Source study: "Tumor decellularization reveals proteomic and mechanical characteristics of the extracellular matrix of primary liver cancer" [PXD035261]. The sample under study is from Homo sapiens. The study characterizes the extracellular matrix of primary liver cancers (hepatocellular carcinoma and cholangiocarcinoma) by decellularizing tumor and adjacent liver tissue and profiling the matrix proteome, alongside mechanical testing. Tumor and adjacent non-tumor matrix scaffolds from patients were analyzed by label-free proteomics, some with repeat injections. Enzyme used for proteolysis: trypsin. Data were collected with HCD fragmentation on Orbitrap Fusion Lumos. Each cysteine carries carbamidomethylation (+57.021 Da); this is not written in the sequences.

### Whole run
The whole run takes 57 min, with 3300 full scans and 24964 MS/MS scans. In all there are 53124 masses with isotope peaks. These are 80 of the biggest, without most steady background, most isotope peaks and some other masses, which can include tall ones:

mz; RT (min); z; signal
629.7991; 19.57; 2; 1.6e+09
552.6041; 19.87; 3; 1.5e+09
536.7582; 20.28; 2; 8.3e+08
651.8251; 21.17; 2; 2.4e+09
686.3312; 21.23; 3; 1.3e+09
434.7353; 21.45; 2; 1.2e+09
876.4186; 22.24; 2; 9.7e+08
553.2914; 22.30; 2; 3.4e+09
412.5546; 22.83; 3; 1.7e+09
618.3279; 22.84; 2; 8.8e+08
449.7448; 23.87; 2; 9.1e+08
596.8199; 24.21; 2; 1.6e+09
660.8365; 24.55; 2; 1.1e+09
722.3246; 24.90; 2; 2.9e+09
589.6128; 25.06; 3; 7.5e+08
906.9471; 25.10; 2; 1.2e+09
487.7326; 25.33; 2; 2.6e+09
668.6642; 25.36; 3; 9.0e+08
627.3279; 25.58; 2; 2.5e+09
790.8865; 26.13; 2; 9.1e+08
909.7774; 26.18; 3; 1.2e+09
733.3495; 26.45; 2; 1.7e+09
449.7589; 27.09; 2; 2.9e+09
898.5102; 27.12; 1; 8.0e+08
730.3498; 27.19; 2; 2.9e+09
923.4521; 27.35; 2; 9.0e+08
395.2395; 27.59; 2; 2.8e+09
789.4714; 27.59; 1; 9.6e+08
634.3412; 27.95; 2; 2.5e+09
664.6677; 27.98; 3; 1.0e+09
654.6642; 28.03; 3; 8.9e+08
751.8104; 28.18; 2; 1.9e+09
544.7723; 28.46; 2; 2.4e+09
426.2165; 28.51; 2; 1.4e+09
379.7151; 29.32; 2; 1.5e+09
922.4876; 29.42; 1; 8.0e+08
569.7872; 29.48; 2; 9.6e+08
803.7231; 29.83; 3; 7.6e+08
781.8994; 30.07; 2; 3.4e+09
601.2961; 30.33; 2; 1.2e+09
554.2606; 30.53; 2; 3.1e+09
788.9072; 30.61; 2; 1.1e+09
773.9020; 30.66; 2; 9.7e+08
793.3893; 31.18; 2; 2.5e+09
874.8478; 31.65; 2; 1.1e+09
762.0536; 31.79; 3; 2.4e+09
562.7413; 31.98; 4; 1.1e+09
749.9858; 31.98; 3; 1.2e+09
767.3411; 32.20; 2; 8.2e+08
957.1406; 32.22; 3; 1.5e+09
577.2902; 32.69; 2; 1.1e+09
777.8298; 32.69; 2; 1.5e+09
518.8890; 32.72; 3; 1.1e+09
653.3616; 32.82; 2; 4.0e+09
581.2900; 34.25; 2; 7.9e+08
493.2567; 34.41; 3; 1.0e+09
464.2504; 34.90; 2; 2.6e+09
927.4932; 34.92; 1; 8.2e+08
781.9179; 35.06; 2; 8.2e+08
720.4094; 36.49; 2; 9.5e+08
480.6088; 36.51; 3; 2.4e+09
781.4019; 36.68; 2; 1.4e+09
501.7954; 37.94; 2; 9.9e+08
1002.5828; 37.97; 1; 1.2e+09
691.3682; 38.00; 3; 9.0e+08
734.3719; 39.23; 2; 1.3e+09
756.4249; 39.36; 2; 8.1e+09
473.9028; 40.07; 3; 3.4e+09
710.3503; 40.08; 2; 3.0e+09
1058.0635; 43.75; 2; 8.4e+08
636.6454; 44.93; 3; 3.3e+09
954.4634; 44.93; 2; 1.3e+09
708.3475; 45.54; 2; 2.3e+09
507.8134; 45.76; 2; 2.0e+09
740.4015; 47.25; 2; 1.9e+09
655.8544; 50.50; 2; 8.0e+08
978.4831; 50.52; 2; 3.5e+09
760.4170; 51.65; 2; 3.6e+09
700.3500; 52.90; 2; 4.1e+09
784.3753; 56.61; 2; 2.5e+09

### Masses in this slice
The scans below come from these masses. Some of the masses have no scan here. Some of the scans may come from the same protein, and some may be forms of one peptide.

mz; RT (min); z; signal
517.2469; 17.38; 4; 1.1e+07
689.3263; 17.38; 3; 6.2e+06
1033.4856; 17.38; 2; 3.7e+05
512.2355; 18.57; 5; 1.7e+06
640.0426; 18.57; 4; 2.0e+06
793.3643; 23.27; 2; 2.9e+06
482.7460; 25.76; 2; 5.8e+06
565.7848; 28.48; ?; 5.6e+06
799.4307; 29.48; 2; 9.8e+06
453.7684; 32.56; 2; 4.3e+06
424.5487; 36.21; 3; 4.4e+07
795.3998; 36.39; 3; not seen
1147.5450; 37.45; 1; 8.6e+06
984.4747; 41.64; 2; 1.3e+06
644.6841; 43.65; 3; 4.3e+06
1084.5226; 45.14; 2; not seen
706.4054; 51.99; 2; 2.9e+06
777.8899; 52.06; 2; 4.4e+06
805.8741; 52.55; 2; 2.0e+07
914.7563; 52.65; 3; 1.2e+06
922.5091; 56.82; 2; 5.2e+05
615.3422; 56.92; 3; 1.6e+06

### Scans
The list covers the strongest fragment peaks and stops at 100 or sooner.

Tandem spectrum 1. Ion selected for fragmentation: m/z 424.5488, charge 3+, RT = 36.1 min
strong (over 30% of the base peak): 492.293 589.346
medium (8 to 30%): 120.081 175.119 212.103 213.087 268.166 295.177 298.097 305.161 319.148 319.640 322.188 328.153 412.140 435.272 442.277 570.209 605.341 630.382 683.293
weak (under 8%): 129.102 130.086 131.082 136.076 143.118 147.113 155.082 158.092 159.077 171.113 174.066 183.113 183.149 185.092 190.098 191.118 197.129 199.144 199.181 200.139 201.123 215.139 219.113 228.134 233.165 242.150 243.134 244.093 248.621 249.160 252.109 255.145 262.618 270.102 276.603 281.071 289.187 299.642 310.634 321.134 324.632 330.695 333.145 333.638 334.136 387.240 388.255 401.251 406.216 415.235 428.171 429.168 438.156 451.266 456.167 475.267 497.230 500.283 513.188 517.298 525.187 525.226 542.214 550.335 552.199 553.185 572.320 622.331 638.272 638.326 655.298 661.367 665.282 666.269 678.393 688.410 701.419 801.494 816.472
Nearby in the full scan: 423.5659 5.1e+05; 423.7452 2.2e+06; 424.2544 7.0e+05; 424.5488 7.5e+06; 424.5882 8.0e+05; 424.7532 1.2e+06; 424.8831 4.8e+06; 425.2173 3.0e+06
Assigned peaks: 147.113 = y1, 492.293 = y4, 589.346 = y5, 295.177 = y5²⁺, 688.410 = y6, 683.293 = b5, 129.102 = y1-H2O, 130.086 = y1-NH3, 475.267 = y4-NH3, 572.320 = y5-NH3, 665.282 = b5-H2O, 666.269 = b5-NH3, 136.076 = Imm-Y
Call: QYYEVPITMK
Reliability: medium
Protein: Coiled-coil domain-containing protein 80 (CCDC80, Q76M96), if the peptide is right

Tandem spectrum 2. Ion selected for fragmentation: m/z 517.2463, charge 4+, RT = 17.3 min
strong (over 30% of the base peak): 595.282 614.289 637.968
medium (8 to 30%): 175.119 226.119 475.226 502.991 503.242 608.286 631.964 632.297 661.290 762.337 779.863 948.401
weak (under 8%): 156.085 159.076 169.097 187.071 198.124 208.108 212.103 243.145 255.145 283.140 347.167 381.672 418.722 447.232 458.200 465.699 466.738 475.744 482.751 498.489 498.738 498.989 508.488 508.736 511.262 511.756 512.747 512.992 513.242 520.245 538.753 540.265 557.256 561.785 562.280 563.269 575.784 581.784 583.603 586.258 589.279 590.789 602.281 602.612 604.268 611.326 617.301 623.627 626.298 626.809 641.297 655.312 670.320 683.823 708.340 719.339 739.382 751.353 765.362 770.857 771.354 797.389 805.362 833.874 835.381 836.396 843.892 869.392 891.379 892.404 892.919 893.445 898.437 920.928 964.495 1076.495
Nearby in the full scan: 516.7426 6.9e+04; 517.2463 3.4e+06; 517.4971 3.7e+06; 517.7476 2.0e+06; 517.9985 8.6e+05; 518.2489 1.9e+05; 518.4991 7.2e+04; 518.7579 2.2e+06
Assigned peaks: 175.119 = y1, 347.167 = y3, 475.226 = y4, 604.268 = y5, 661.290 = y6, 762.337 = y7, 381.672 = y7²⁺, 891.379 = y8, 948.401 = y9, 1076.495 = y10, 538.753 = y10²⁺, 751.353 = y14²⁺, 779.863 = y15²⁺, 520.245 = y15³⁺, 843.892 = y16²⁺, 595.282 = y17³⁺, 920.928 = y18²⁺, 614.289 = y18³⁺, 637.968 = y19³⁺, 670.320 = y20³⁺, 502.991 = y20⁴⁺, 226.119 = b3, 283.140 = b4, 458.200 = y4-NH3, 586.258 = y5-H2O, 465.699 = y9-H2O²⁺, 770.857 = y15-H2O²⁺, 771.354 = y15-NH3²⁺, 835.381 = y16-NH3²⁺, 208.108 = b3-H2O, 198.124 = a3, 255.145 = a4, 512.747 = p-H2O⁴⁺, 512.992 = p-NH3⁴⁺, 159.076 = internal TG, 169.097 = internal PA, 187.071 = internal GE, 611.326 = internal PRGDKG, 503.242 = y20⁴⁺ iso1, 513.242 = p-NH3⁴⁺ iso1
Call: GPAGPQGPRGDKGETGEQGDR
Reliability: high
Protein: Collagen alpha-1(I) chain (COL1A1, P02452)

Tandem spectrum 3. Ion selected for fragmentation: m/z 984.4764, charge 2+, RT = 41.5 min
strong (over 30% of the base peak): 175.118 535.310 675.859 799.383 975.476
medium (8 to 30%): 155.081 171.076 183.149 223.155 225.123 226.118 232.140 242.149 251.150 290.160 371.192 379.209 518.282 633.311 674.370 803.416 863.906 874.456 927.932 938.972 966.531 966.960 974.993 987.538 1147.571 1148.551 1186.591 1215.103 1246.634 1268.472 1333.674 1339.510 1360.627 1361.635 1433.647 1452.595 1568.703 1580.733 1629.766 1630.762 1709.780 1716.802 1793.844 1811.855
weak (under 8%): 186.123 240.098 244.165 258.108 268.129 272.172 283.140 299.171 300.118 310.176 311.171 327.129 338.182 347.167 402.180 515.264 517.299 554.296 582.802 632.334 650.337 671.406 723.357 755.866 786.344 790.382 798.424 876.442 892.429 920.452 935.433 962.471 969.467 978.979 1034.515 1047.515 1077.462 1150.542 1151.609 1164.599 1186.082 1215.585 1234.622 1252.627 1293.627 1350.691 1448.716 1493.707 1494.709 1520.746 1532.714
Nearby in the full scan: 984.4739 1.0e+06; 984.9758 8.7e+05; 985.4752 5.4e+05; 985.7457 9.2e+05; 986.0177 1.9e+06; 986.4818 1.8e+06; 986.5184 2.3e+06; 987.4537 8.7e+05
Assigned peaks: 175.118 = y1, 535.310 = y4, 650.337 = y5, 1164.599 = y10, 582.802 = y10²⁺, 632.334 = y11²⁺, 1350.691 = y12, 675.859 = y12²⁺, 755.866 = y13²⁺, 799.383 = y14²⁺, 863.906 = y15²⁺, 927.932 = y16²⁺, 242.149 = b2, 371.192 = b3, 1077.462 = b9, 1433.647 = b13, 1793.844 = b16, 517.299 = y4-H2O, 518.282 = y4-NH3, 633.311 = y5-NH3, 803.416 = y7-NH3, 874.456 = y8-NH3, 987.538 = y9-NH3, 1147.571 = y10-NH3, 1246.634 = y11-NH3, 1333.674 = y12-NH3, 1493.707 = y13-NH3, 1580.733 = y14-NH3, 790.382 = y14-H2O²⁺, 1709.780 = y15-NH3, 225.123 = b2-NH3, 786.344 = b7-H2O, 975.476 = p-H2O²⁺, 240.098 = internal QE-H2O, 258.108 = internal QE, 402.180 = internal CLAG, 1494.709 = y13-NH3 iso1
Call: LQESCSVCLAGLDGFRR
Reliability: high
Protein: EMILIN-1 (EMILIN1, Q9Y6C2)

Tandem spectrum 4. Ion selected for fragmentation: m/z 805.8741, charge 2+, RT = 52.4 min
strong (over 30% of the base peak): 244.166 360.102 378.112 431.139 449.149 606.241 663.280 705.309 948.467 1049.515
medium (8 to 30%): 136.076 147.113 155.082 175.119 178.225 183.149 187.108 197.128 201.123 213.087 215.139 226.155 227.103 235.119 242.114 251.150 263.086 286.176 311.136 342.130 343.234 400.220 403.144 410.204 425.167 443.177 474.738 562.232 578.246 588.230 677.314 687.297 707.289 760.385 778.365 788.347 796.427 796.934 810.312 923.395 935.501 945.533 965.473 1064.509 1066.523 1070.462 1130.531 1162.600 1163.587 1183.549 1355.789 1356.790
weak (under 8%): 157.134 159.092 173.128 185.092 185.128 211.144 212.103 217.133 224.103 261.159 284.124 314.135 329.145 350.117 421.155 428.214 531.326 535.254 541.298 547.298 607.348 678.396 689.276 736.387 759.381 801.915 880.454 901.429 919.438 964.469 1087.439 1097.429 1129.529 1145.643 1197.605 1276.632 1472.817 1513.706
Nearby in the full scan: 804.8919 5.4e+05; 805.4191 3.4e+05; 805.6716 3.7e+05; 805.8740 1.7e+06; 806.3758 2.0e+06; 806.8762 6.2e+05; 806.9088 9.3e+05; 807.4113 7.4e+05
Assigned peaks: 147.113 = y1, 535.254 = y4, 810.312 = y6, 923.395 = y7, 1070.462 = y8, 1183.549 = y9, 1513.706 = y13, 155.082 = b2, 242.114 = b3, 329.145 = b4, 428.214 = b5, 541.298 = b6, 224.103 = b3-H2O, 311.136 = b4-H2O, 410.204 = b5-H2O, 400.220 = a5
Call: PGSSVLFLCDMQEK
Reliability: fairly high
Protein: Isochorismatase domain-containing protein 2 (ISOC2, Q96AB3)

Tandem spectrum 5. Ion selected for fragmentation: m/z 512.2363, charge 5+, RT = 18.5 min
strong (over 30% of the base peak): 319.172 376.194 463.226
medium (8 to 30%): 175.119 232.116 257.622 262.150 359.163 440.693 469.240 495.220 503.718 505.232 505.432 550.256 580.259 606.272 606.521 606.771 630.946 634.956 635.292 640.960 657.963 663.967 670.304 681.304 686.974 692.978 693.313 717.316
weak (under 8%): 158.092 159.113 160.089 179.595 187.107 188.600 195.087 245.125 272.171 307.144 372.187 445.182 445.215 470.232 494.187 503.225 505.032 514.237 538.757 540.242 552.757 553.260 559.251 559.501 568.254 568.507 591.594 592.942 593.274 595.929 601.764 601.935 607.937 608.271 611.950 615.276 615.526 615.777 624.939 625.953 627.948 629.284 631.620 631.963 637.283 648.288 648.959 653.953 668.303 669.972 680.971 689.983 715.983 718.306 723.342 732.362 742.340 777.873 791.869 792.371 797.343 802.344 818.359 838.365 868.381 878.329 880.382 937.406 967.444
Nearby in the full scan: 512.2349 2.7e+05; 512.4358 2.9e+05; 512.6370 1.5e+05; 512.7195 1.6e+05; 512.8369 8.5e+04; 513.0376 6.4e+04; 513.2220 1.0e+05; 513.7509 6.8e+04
Assigned peaks: 175.119 = y1, 262.150 = y2, 319.172 = y3, 160.089 = y3²⁺, 376.194 = y4, 188.600 = y4²⁺, 463.226 = y5, 232.116 = y5²⁺, 550.256 = y6, 838.365 = y10, 187.107 = b2, 540.242 = b5, 668.303 = b6, 797.343 = b7, 967.444 = b9, 552.757 = b10²⁺, 723.342 = b13²⁺, 791.869 = b14²⁺, 592.942 = b16³⁺, 611.950 = b17³⁺, 640.960 = b18³⁺, 669.972 = b19³⁺, 158.092 = y1-NH3, 245.125 = y2-NH3, 359.163 = y4-NH3, 179.595 = y4-H2O²⁺, 445.215 = y5-H2O, 159.113 = a2, 195.087 = internal GH, 553.260 = b10²⁺ iso1, 593.274 = b16³⁺ iso1, 670.304 = b19³⁺ iso1, 792.371 = b14²⁺ iso1
Call: VSTHDQELGHLNNHHGGSSSSGGSR
Reliability: high
Protein: EMILIN-1 (EMILIN1, Q9Y6C2)

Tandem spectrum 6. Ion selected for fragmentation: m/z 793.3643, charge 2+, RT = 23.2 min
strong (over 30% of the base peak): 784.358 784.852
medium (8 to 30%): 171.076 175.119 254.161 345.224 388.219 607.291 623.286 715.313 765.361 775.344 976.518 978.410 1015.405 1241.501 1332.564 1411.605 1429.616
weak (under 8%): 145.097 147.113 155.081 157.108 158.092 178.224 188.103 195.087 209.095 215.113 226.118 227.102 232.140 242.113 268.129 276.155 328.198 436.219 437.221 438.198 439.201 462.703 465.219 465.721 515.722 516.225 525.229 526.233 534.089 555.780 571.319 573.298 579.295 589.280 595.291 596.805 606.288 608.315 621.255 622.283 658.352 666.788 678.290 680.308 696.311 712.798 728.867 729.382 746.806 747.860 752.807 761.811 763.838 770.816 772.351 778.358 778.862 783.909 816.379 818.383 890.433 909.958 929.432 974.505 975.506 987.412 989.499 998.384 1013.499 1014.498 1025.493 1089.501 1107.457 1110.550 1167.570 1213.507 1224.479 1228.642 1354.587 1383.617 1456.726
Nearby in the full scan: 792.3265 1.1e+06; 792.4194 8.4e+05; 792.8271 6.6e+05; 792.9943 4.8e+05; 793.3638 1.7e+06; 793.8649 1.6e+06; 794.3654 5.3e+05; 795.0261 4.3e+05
Assigned peaks: 175.119 = y1, 232.140 = y2, 345.224 = y3, 571.319 = y5, 658.352 = y6, 818.383 = y7, 978.410 = y8, 1107.457 = y9, 1332.564 = y11, 666.788 = y11²⁺, 1429.616 = y12, 715.313 = y12²⁺, 254.161 = b2, 608.315 = b5, 1015.405 = b8, 1241.501 = b10, 621.255 = b10²⁺, 1354.587 = b11, 1411.605 = b12, 157.108 = y1-H2O, 158.092 = y1-NH3, 215.113 = y2-NH3, 328.198 = y3-NH3, 998.384 = b8-NH3, 1224.479 = b10-NH3, 987.412 = a8, 1213.507 = a10, 1383.617 = a12, 784.358 = p-H2O²⁺, 784.852 = p-NH3²⁺, 226.118 = internal PQ, 227.102 = internal PE
Call: RPPQECCSPELGR
Reliability: high
Protein: EMILIN-1 (EMILIN1, Q9Y6C2)

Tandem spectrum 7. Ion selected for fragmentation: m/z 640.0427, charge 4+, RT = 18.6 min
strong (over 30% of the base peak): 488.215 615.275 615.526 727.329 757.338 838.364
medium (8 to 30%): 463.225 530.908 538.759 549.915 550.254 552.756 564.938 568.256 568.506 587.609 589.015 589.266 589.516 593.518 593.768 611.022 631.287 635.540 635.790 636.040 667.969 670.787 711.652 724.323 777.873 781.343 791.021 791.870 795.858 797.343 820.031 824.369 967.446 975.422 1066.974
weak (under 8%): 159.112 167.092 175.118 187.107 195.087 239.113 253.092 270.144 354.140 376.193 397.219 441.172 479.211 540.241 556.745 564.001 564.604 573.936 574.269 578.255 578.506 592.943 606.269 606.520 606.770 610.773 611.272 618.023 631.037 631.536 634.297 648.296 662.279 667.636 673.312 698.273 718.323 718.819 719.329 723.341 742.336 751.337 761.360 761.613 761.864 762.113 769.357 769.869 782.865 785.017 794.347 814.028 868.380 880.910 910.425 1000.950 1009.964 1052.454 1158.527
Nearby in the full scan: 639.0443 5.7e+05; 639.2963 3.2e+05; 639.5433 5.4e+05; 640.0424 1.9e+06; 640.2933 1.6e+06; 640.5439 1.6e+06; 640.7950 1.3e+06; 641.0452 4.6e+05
The same neutral mass as scan 5, in a different charge state and at about the same time. Recurring here: scan 5's b13²⁺, b14²⁺, b16³⁺, y1, y4, y5, y6 and y10.
Assigned peaks: 175.118 = y1, 376.193 = y4, 463.225 = y5, 550.254 = y6, 724.323 = y8, 781.343 = y9, 838.364 = y10, 975.422 = y11, 488.215 = y11²⁺, 556.745 = y12²⁺, 670.787 = y14²⁺, 727.329 = y15²⁺, 795.858 = y16²⁺, 530.908 = y16³⁺, 824.369 = y17²⁺, 549.915 = y17³⁺, 880.910 = y18²⁺, 587.609 = y18³⁺, 673.312 = y20³⁺, 1066.974 = y21²⁺, 711.652 = y21³⁺, 757.338 = y22³⁺, 568.256 = y22⁴⁺, 791.021 = y23³⁺, 593.518 = y23⁴⁺, 820.031 = y24³⁺, 615.275 = y24⁴⁺, 187.107 = b2, 540.241 = b5, 797.343 = b7, 910.425 = b8, 967.446 = b9, 552.756 = b10²⁺, 723.341 = b13²⁺, 791.870 = b14²⁺, 573.936 = b15³⁺, 592.943 = b16³⁺, 479.211 = y11-H2O²⁺, 662.279 = y14-NH3²⁺, 718.323 = y15-H2O²⁺, 718.819 = y15-NH3²⁺, 1000.950 = y20-NH3²⁺, 270.144 = b3-H2O, 782.865 = b14-H2O²⁺, 159.112 = a2, 635.540 = p-H2O⁴⁺, 635.790 = p-NH3⁴⁺, 167.092 = internal GH-CO, 195.087 = internal GH, 239.113 = internal TH, 253.092 = internal HD, 354.140 = internal THD, 441.172 = internal STHD, 568.506 = y22⁴⁺ iso1, 574.269 = b15³⁺ iso1, 593.768 = y23⁴⁺ iso1, 615.526 = y24⁴⁺ iso1, 636.040 = p-NH3⁴⁺ iso1
Call: VSTHDQELGHLNNHHGGSSSSGGSR
Reliability: high
Protein: EMILIN-1 (EMILIN1, Q9Y6C2)

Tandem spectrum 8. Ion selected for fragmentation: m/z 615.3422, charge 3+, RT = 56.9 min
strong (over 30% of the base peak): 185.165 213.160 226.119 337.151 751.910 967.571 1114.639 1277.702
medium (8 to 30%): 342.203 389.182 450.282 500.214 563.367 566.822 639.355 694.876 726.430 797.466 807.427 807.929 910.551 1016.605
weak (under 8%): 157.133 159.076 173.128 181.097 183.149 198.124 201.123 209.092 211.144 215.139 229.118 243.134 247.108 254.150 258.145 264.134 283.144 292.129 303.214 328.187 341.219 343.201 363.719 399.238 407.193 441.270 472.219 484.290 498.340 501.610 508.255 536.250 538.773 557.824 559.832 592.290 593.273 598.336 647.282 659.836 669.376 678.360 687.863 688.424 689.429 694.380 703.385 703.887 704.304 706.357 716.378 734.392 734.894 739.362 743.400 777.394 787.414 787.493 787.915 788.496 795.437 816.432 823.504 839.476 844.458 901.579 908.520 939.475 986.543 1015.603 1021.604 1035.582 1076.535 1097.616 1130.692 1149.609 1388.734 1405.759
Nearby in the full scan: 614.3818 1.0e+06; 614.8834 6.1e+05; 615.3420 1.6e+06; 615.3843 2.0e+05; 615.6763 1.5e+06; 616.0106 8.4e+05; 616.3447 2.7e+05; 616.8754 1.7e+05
Assigned peaks: 303.214 = y2, 450.282 = y3, 563.367 = y4, 726.430 = y5, 363.719 = y5²⁺, 797.466 = y6, 399.238 = y6²⁺, 910.551 = y7, 967.571 = y8, 484.290 = y8²⁺, 1114.639 = y9, 557.824 = y9²⁺, 1277.702 = y10, 639.355 = y10²⁺, 1405.759 = y11, 703.385 = y11²⁺, 751.910 = y12²⁺, 501.610 = y12³⁺, 816.432 = y13²⁺, 213.160 = b2, 342.203 = b3, 1097.616 = y9-NH3, 1388.734 = y11-NH3, 694.876 = y11-NH3²⁺, 743.400 = y12-NH3²⁺, 807.427 = y13-H2O²⁺, 185.165 = a2, 198.124 = internal PQ-CO, 215.139 = internal IE-CO, 226.119 = internal PQ, 243.134 = internal IE, 264.134 = internal QY-CO, 292.129 = internal QY, 389.182 = internal PQY, 536.250 = internal PQYF, 593.273 = internal PQYFG, 706.357 = internal PQYFGL, 703.887 = y11²⁺ iso1, 807.929 = y13-H2O²⁺ iso1
Call: VIEPQYFGLAYLFRK
Reliability: high
Protein: Leucine-rich PPR motif-containing protein, mitochondrial (LRPPRC, P42704)

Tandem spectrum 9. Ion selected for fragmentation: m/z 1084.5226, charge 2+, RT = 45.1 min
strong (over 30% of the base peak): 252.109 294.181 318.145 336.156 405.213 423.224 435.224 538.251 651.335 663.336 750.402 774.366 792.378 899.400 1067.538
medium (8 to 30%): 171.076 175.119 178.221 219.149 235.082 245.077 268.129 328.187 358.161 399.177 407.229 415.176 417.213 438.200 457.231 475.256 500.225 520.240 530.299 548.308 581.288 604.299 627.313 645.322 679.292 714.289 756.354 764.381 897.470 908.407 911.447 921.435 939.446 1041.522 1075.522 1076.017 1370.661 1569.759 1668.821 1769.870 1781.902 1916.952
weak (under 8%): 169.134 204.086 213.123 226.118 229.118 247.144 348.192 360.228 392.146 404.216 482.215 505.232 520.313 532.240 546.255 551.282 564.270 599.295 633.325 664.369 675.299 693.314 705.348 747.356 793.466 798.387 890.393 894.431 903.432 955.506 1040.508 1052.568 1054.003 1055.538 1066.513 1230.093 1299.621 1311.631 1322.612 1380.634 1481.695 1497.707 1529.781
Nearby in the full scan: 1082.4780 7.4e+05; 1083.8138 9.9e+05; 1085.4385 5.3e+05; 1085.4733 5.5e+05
Assigned peaks: none made
Call: no reliable match

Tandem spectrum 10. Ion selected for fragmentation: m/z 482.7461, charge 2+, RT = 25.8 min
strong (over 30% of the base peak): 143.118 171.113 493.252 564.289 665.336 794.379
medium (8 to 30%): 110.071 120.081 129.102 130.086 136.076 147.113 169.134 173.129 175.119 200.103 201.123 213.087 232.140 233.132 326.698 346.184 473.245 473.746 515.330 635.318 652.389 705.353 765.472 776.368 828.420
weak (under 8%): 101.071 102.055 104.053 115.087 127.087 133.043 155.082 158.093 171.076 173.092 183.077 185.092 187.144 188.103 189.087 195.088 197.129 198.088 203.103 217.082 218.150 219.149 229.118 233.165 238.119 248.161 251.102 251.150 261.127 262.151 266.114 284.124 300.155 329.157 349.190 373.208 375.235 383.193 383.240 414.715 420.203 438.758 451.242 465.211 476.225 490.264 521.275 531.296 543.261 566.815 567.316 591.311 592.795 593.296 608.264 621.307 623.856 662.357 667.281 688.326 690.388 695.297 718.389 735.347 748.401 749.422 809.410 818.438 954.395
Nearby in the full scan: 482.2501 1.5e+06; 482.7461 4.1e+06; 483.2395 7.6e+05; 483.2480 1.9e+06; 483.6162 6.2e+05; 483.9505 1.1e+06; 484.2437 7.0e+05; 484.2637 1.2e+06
Assigned peaks: 175.119 = y1, 232.140 = y2, 346.184 = y3, 493.252 = y4, 564.289 = y5, 665.336 = y6, 794.379 = y7, 171.113 = b2, 300.155 = b3, 158.093 = y1-NH3, 329.157 = y3-NH3, 476.225 = y4-NH3, 776.368 = y7-H2O, 383.193 = b4-H2O, 143.118 = a2, 473.746 = p-H2O²⁺, 155.082 = internal TA-H2O, 173.092 = internal TA, 201.123 = internal VE-CO, 229.118 = internal VE, 102.055 = Imm-E, 120.081 = Imm-F
Call: AVETAFNGR
Reliability: high
Protein: EMILIN-1 (EMILIN1, Q9Y6C2)
Further peaks fit a co-eluting peptide: M(+15.99)INTDLSR (2+, m/z 483.24): 261.127 = b2, 262.151 = y2, 375.235 = y3, 490.264 = y4, 591.311 = y5, 705.353 = y6, 818.438 = y7

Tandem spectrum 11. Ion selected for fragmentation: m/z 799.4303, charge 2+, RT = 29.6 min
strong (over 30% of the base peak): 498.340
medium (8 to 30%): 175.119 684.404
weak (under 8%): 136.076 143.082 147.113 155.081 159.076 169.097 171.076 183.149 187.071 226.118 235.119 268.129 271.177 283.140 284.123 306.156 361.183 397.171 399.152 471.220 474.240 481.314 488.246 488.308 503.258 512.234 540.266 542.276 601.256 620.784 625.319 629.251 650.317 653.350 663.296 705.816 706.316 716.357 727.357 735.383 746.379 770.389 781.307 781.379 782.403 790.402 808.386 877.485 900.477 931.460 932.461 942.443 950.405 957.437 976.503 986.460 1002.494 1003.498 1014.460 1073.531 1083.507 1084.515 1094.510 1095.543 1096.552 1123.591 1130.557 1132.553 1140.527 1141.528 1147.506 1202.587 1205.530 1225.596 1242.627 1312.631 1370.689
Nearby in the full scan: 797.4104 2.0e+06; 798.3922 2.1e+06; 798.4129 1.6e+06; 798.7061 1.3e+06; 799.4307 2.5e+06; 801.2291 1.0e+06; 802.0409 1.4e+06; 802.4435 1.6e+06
Assigned peaks: 175.119 = y1, 488.246 = y4, 716.357 = y6, 900.477 = y8, 1242.627 = y11, 1370.689 = y13, 735.383 = y14²⁺, 471.220 = y4-NH3, 1096.552 = y10-NH3, 1225.596 = y11-NH3
Call: KVGAENVAIVEPSER
Reliability: fairly high
Protein: Sulfide:quinone oxidoreductase, mitochondrial (SQOR, Q9Y6N5)

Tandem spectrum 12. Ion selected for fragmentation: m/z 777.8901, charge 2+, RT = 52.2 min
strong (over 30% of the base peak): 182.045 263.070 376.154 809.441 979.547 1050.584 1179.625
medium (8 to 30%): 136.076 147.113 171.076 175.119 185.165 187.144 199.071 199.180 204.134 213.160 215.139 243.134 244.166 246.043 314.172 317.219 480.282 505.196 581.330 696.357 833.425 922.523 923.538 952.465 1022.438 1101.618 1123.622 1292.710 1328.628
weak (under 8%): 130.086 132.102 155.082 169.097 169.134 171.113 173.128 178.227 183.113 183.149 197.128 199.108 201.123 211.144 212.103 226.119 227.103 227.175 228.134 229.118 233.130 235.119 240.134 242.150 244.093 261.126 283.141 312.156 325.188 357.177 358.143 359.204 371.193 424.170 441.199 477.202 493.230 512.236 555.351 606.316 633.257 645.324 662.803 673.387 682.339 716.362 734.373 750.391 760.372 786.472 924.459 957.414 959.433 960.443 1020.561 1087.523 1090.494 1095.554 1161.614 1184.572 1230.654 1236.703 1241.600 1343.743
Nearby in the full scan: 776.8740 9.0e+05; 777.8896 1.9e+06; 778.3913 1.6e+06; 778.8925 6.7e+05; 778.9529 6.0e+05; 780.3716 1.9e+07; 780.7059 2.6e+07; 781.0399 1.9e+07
Assigned peaks: 147.113 = y1, 204.134 = y2, 317.219 = y3, 480.282 = y4, 581.330 = y5, 696.357 = y6, 809.441 = y7, 922.523 = y8, 979.547 = y9, 1050.584 = y10, 1179.625 = y11, 1292.710 = y12, 263.070 = b2, 376.154 = b3, 505.196 = b4, 633.257 = b6, 130.086 = y1-NH3, 1161.614 = y11-H2O, 199.071 = b2-CH4SO, 312.156 = b3-CH4SO, 358.143 = b3-H2O, 441.199 = b4-CH4SO, 512.236 = b5-CH4SO, 682.339 = b7-CH4SO, 477.202 = a4, 171.113 = internal GI, 199.180 = internal IL-CO, 201.123 = internal LD-CO, 215.139 = internal LE-CO, 227.175 = internal IL, 229.118 = internal LD, 233.130 = internal M(+15.99)L-CO, 242.150 = internal AGI, 243.134 = internal LE, 261.126 = internal M(+15.99)L, 314.172 = internal LEA, 371.193 = internal LEAG, 493.230 = internal LDTY, 136.076 = Imm-Y
Call: DM(+15.99)LEAGILDTYLGK
Reliability: high
Protein: T-complex protein 1 subunit theta (CCT8, P50990)

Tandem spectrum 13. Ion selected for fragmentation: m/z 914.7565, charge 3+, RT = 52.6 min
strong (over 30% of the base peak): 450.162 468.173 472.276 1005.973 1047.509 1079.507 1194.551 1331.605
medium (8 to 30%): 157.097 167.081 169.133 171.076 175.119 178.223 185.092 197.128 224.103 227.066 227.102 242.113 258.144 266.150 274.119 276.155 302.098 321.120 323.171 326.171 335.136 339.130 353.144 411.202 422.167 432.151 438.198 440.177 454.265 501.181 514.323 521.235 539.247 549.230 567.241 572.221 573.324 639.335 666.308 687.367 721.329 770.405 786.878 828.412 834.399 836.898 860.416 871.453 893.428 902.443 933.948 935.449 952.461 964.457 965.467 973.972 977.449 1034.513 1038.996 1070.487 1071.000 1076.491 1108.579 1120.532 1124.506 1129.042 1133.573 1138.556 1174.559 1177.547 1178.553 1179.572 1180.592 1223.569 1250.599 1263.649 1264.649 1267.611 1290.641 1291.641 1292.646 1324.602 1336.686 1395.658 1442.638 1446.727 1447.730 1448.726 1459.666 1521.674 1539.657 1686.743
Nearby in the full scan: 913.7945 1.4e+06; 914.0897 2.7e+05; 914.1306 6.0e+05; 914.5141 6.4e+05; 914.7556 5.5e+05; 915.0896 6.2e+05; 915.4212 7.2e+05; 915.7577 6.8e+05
Assigned peaks: 276.155 = y2, 472.276 = y4, 573.324 = y5, 687.367 = y6, 834.399 = y7, 935.449 = y8, 1034.513 = y9, 1194.551 = y10, 1331.605 = y11, 666.308 = y11²⁺, 1459.666 = y12, 786.878 = y13²⁺, 860.416 = y14²⁺, 933.948 = y15²⁺, 1005.973 = y17²⁺, 1079.507 = y18²⁺, 1129.042 = y19²⁺, 302.098 = b3, 258.144 = y2-H2O, 454.265 = y4-H2O, 770.405 = y7-CH4SO, 871.453 = y8-CH4SO, 1267.611 = y11-CH4SO, 1442.638 = y12-NH3, 721.329 = y12-H2O²⁺, 828.412 = y14-CH4SO²⁺, 973.972 = y17-CH4SO²⁺, 1047.509 = y18-CH4SO²⁺, 1071.000 = y18-NH3²⁺, 1120.532 = y19-NH3²⁺, 227.066 = b2-H2O, 468.173 = b5-H2O, 567.241 = b6-H2O, 893.428 = p-CH4SO³⁺, 224.103 = internal GPS-H2O, 242.113 = internal GPS, 326.171 = internal PVE
Call: EDGPSVFGSFFLQHCVTM(+15.99)NTPVEK
Reliability: high
Protein: Leucine-rich PPR motif-containing protein, mitochondrial (LRPPRC, P42704)

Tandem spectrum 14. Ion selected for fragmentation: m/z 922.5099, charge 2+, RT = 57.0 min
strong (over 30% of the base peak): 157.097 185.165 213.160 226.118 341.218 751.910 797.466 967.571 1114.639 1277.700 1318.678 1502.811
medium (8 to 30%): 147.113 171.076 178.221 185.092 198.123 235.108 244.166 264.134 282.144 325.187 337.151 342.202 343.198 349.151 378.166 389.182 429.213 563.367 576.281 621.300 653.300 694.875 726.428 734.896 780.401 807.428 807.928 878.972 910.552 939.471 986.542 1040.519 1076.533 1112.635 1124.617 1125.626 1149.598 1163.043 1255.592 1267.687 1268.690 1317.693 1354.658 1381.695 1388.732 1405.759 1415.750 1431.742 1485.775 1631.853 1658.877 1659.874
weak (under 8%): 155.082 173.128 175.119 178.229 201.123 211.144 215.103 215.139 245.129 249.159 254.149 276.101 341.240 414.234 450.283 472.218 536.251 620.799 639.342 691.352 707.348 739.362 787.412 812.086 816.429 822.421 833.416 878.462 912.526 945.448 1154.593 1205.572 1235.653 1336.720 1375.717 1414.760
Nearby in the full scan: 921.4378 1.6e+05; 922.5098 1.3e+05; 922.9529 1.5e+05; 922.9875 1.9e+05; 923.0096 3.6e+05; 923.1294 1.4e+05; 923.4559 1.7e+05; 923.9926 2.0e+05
Same neutral mass as scan 8, in a different charge state and at about the same time. Recurring here: that scan's y6, y7, y8, y9, y10, y11, y12²⁺ and y13²⁺.
Assigned peaks: 147.113 = y1, 450.283 = y3, 563.367 = y4, 726.428 = y5, 797.466 = y6, 910.552 = y7, 967.571 = y8, 1114.639 = y9, 1277.700 = y10, 1405.759 = y11, 1502.811 = y12, 751.910 = y12²⁺, 1631.853 = y13, 816.429 = y13²⁺, 213.160 = b2, 342.202 = b3, 1388.732 = y11-NH3, 694.875 = y11-NH3²⁺, 1485.775 = y12-NH3, 807.428 = y13-H2O²⁺, 185.165 = a2, 198.123 = internal PQ-CO, 226.118 = internal PQ, 235.108 = internal AY, 389.182 = internal PQY, 536.251 = internal PQYF, 807.928 = y13-H2O²⁺ iso1
Call: VIEPQYFGLAYLFRK
Reliability: high
Protein: Leucine-rich PPR motif-containing protein, mitochondrial (LRPPRC, P42704)

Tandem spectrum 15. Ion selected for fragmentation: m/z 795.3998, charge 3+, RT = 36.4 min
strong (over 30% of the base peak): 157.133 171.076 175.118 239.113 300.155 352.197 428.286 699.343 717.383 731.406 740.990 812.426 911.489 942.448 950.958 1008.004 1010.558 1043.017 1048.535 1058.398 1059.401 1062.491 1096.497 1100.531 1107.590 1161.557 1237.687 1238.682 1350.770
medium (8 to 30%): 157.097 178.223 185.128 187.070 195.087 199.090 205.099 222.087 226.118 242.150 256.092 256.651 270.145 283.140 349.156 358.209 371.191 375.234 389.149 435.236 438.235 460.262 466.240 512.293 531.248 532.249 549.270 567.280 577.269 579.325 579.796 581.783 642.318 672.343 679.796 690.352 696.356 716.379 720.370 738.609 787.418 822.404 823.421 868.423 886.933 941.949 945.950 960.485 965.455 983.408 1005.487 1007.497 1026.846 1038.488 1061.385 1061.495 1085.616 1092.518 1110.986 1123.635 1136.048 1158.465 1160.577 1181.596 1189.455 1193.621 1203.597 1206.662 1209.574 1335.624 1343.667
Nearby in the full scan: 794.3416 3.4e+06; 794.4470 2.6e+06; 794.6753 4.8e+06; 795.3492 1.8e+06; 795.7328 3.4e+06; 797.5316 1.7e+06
Assigned peaks: 438.235 = y3, 567.280 = y4, 822.404 = y13²⁺, 886.933 = y14²⁺, 950.958 = y15²⁺, 1007.497 = y16²⁺, 1043.017 = y17²⁺, 1100.531 = y18²⁺, 1136.048 = y19²⁺, 185.128 = b2, 300.155 = b3, 371.191 = b4, 1010.558 = b9, 549.270 = y4-H2O, 941.949 = y15-H2O²⁺, 942.448 = y15-NH3²⁺, 965.455 = b17-NH3²⁺, 157.133 = a2, 1008.004 = y16²⁺ iso1
Call: LADALQELRAQHEDQVEQYK
Reliability: high
Protein: Prelamin-A/C (LMNA, P02545)

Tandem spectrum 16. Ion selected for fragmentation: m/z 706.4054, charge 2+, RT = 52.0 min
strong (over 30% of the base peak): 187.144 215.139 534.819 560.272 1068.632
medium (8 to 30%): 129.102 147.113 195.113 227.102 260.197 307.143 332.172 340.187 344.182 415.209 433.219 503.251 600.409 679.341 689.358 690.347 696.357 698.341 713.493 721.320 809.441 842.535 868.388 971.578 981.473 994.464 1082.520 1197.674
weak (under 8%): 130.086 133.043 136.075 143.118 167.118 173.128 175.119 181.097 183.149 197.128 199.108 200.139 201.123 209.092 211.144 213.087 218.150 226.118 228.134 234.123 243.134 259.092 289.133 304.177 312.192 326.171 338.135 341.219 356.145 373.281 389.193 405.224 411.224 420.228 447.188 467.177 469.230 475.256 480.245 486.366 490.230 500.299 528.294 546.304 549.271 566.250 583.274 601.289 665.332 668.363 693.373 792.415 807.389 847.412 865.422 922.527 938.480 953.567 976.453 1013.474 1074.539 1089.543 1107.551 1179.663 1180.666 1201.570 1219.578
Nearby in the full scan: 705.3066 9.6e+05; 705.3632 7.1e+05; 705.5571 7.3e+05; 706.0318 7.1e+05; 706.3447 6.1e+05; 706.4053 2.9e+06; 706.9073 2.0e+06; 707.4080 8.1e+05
Assigned peaks: 147.113 = y1, 260.197 = y2, 373.281 = y3, 486.366 = y4, 600.409 = y5, 713.493 = y6, 842.535 = y7, 971.578 = y8, 1068.632 = y9, 534.819 = y9²⁺, 1197.674 = y10, 215.139 = b2, 344.182 = b3, 129.102 = y1-H2O, 130.086 = y1-NH3, 953.567 = y8-H2O, 1179.663 = y10-H2O, 197.128 = b2-H2O, 326.171 = b3-H2O, 187.144 = a2, 199.108 = internal EP-CO, 200.139 = internal LN-CO, 209.092 = internal EP-H2O, 227.102 = internal EP, 228.134 = internal LN, 243.134 = internal LE, 259.092 = internal EE, 338.135 = internal EPE-H2O, 340.187 = internal LEP, 341.219 = internal LNL, 356.145 = internal EPE, 469.230 = internal LEPE, 583.274 = internal PEELN, 696.357 = internal PEELNL, 1180.666 = y10-H2O iso1
Call: TLEPEELNLILK
Reliability: high
Protein: Sulfotransferase 2A1 (SULT2A1, Q06520)

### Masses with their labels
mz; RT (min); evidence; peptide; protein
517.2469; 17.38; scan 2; GPAGPQGPRGDKGETGEQGDR; COL1A1
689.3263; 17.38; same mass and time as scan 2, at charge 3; GPAGPQGPRGDKGETGEQGDR; COL1A1
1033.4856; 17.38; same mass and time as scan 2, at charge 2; GPAGPQGPRGDKGETGEQGDR; COL1A1
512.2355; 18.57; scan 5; VSTHDQELGHLNNHHGGSSSSGGSR; EMILIN1
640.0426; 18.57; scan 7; VSTHDQELGHLNNHHGGSSSSGGSR; EMILIN1
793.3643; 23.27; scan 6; RPPQECCSPELGR; EMILIN1
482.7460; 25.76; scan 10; AVETAFNGR; EMILIN1
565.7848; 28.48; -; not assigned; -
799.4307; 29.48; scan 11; KVGAENVAIVEPSER; SQOR
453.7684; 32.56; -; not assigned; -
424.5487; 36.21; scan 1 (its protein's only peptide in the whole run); QYYEVPITMK (uncertain); CCDC80, if the peptide is right (rests on one peptide)
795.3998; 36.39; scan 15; LADALQELRAQHEDQVEQYK; LMNA
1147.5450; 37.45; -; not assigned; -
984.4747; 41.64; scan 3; LQESCSVCLAGLDGFRR; EMILIN1
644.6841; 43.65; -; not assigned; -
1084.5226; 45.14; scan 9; not assigned; -
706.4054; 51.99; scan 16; TLEPEELNLILK; SULT2A1
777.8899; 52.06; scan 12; DM(+15.99)LEAGILDTYLGK; CCT8
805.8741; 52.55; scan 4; PGSSVLFLCDMQEK; ISOC2
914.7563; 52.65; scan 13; EDGPSVFGSFFLQHCVTM(+15.99)NTPVEK; LRPPRC
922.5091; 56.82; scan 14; VIEPQYFGLAYLFRK; LRPPRC
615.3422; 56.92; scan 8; VIEPQYFGLAYLFRK; LRPPRC

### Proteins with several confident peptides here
- Scans 3, 5, 6, 7 and 10: 4 peptides of EMILIN-1 (EMILIN1, Q9Y6C2). These scans cover residues 213-221, 251-275, 298-314 and 348-360 of its 1016 residues.
- Scans 8, 13 and 14: 2 peptides of Leucine-rich PPR motif-containing protein, mitochondrial (LRPPRC, P42704). These scans cover residues 366-389 and 1210-1224 of its 1394 residues.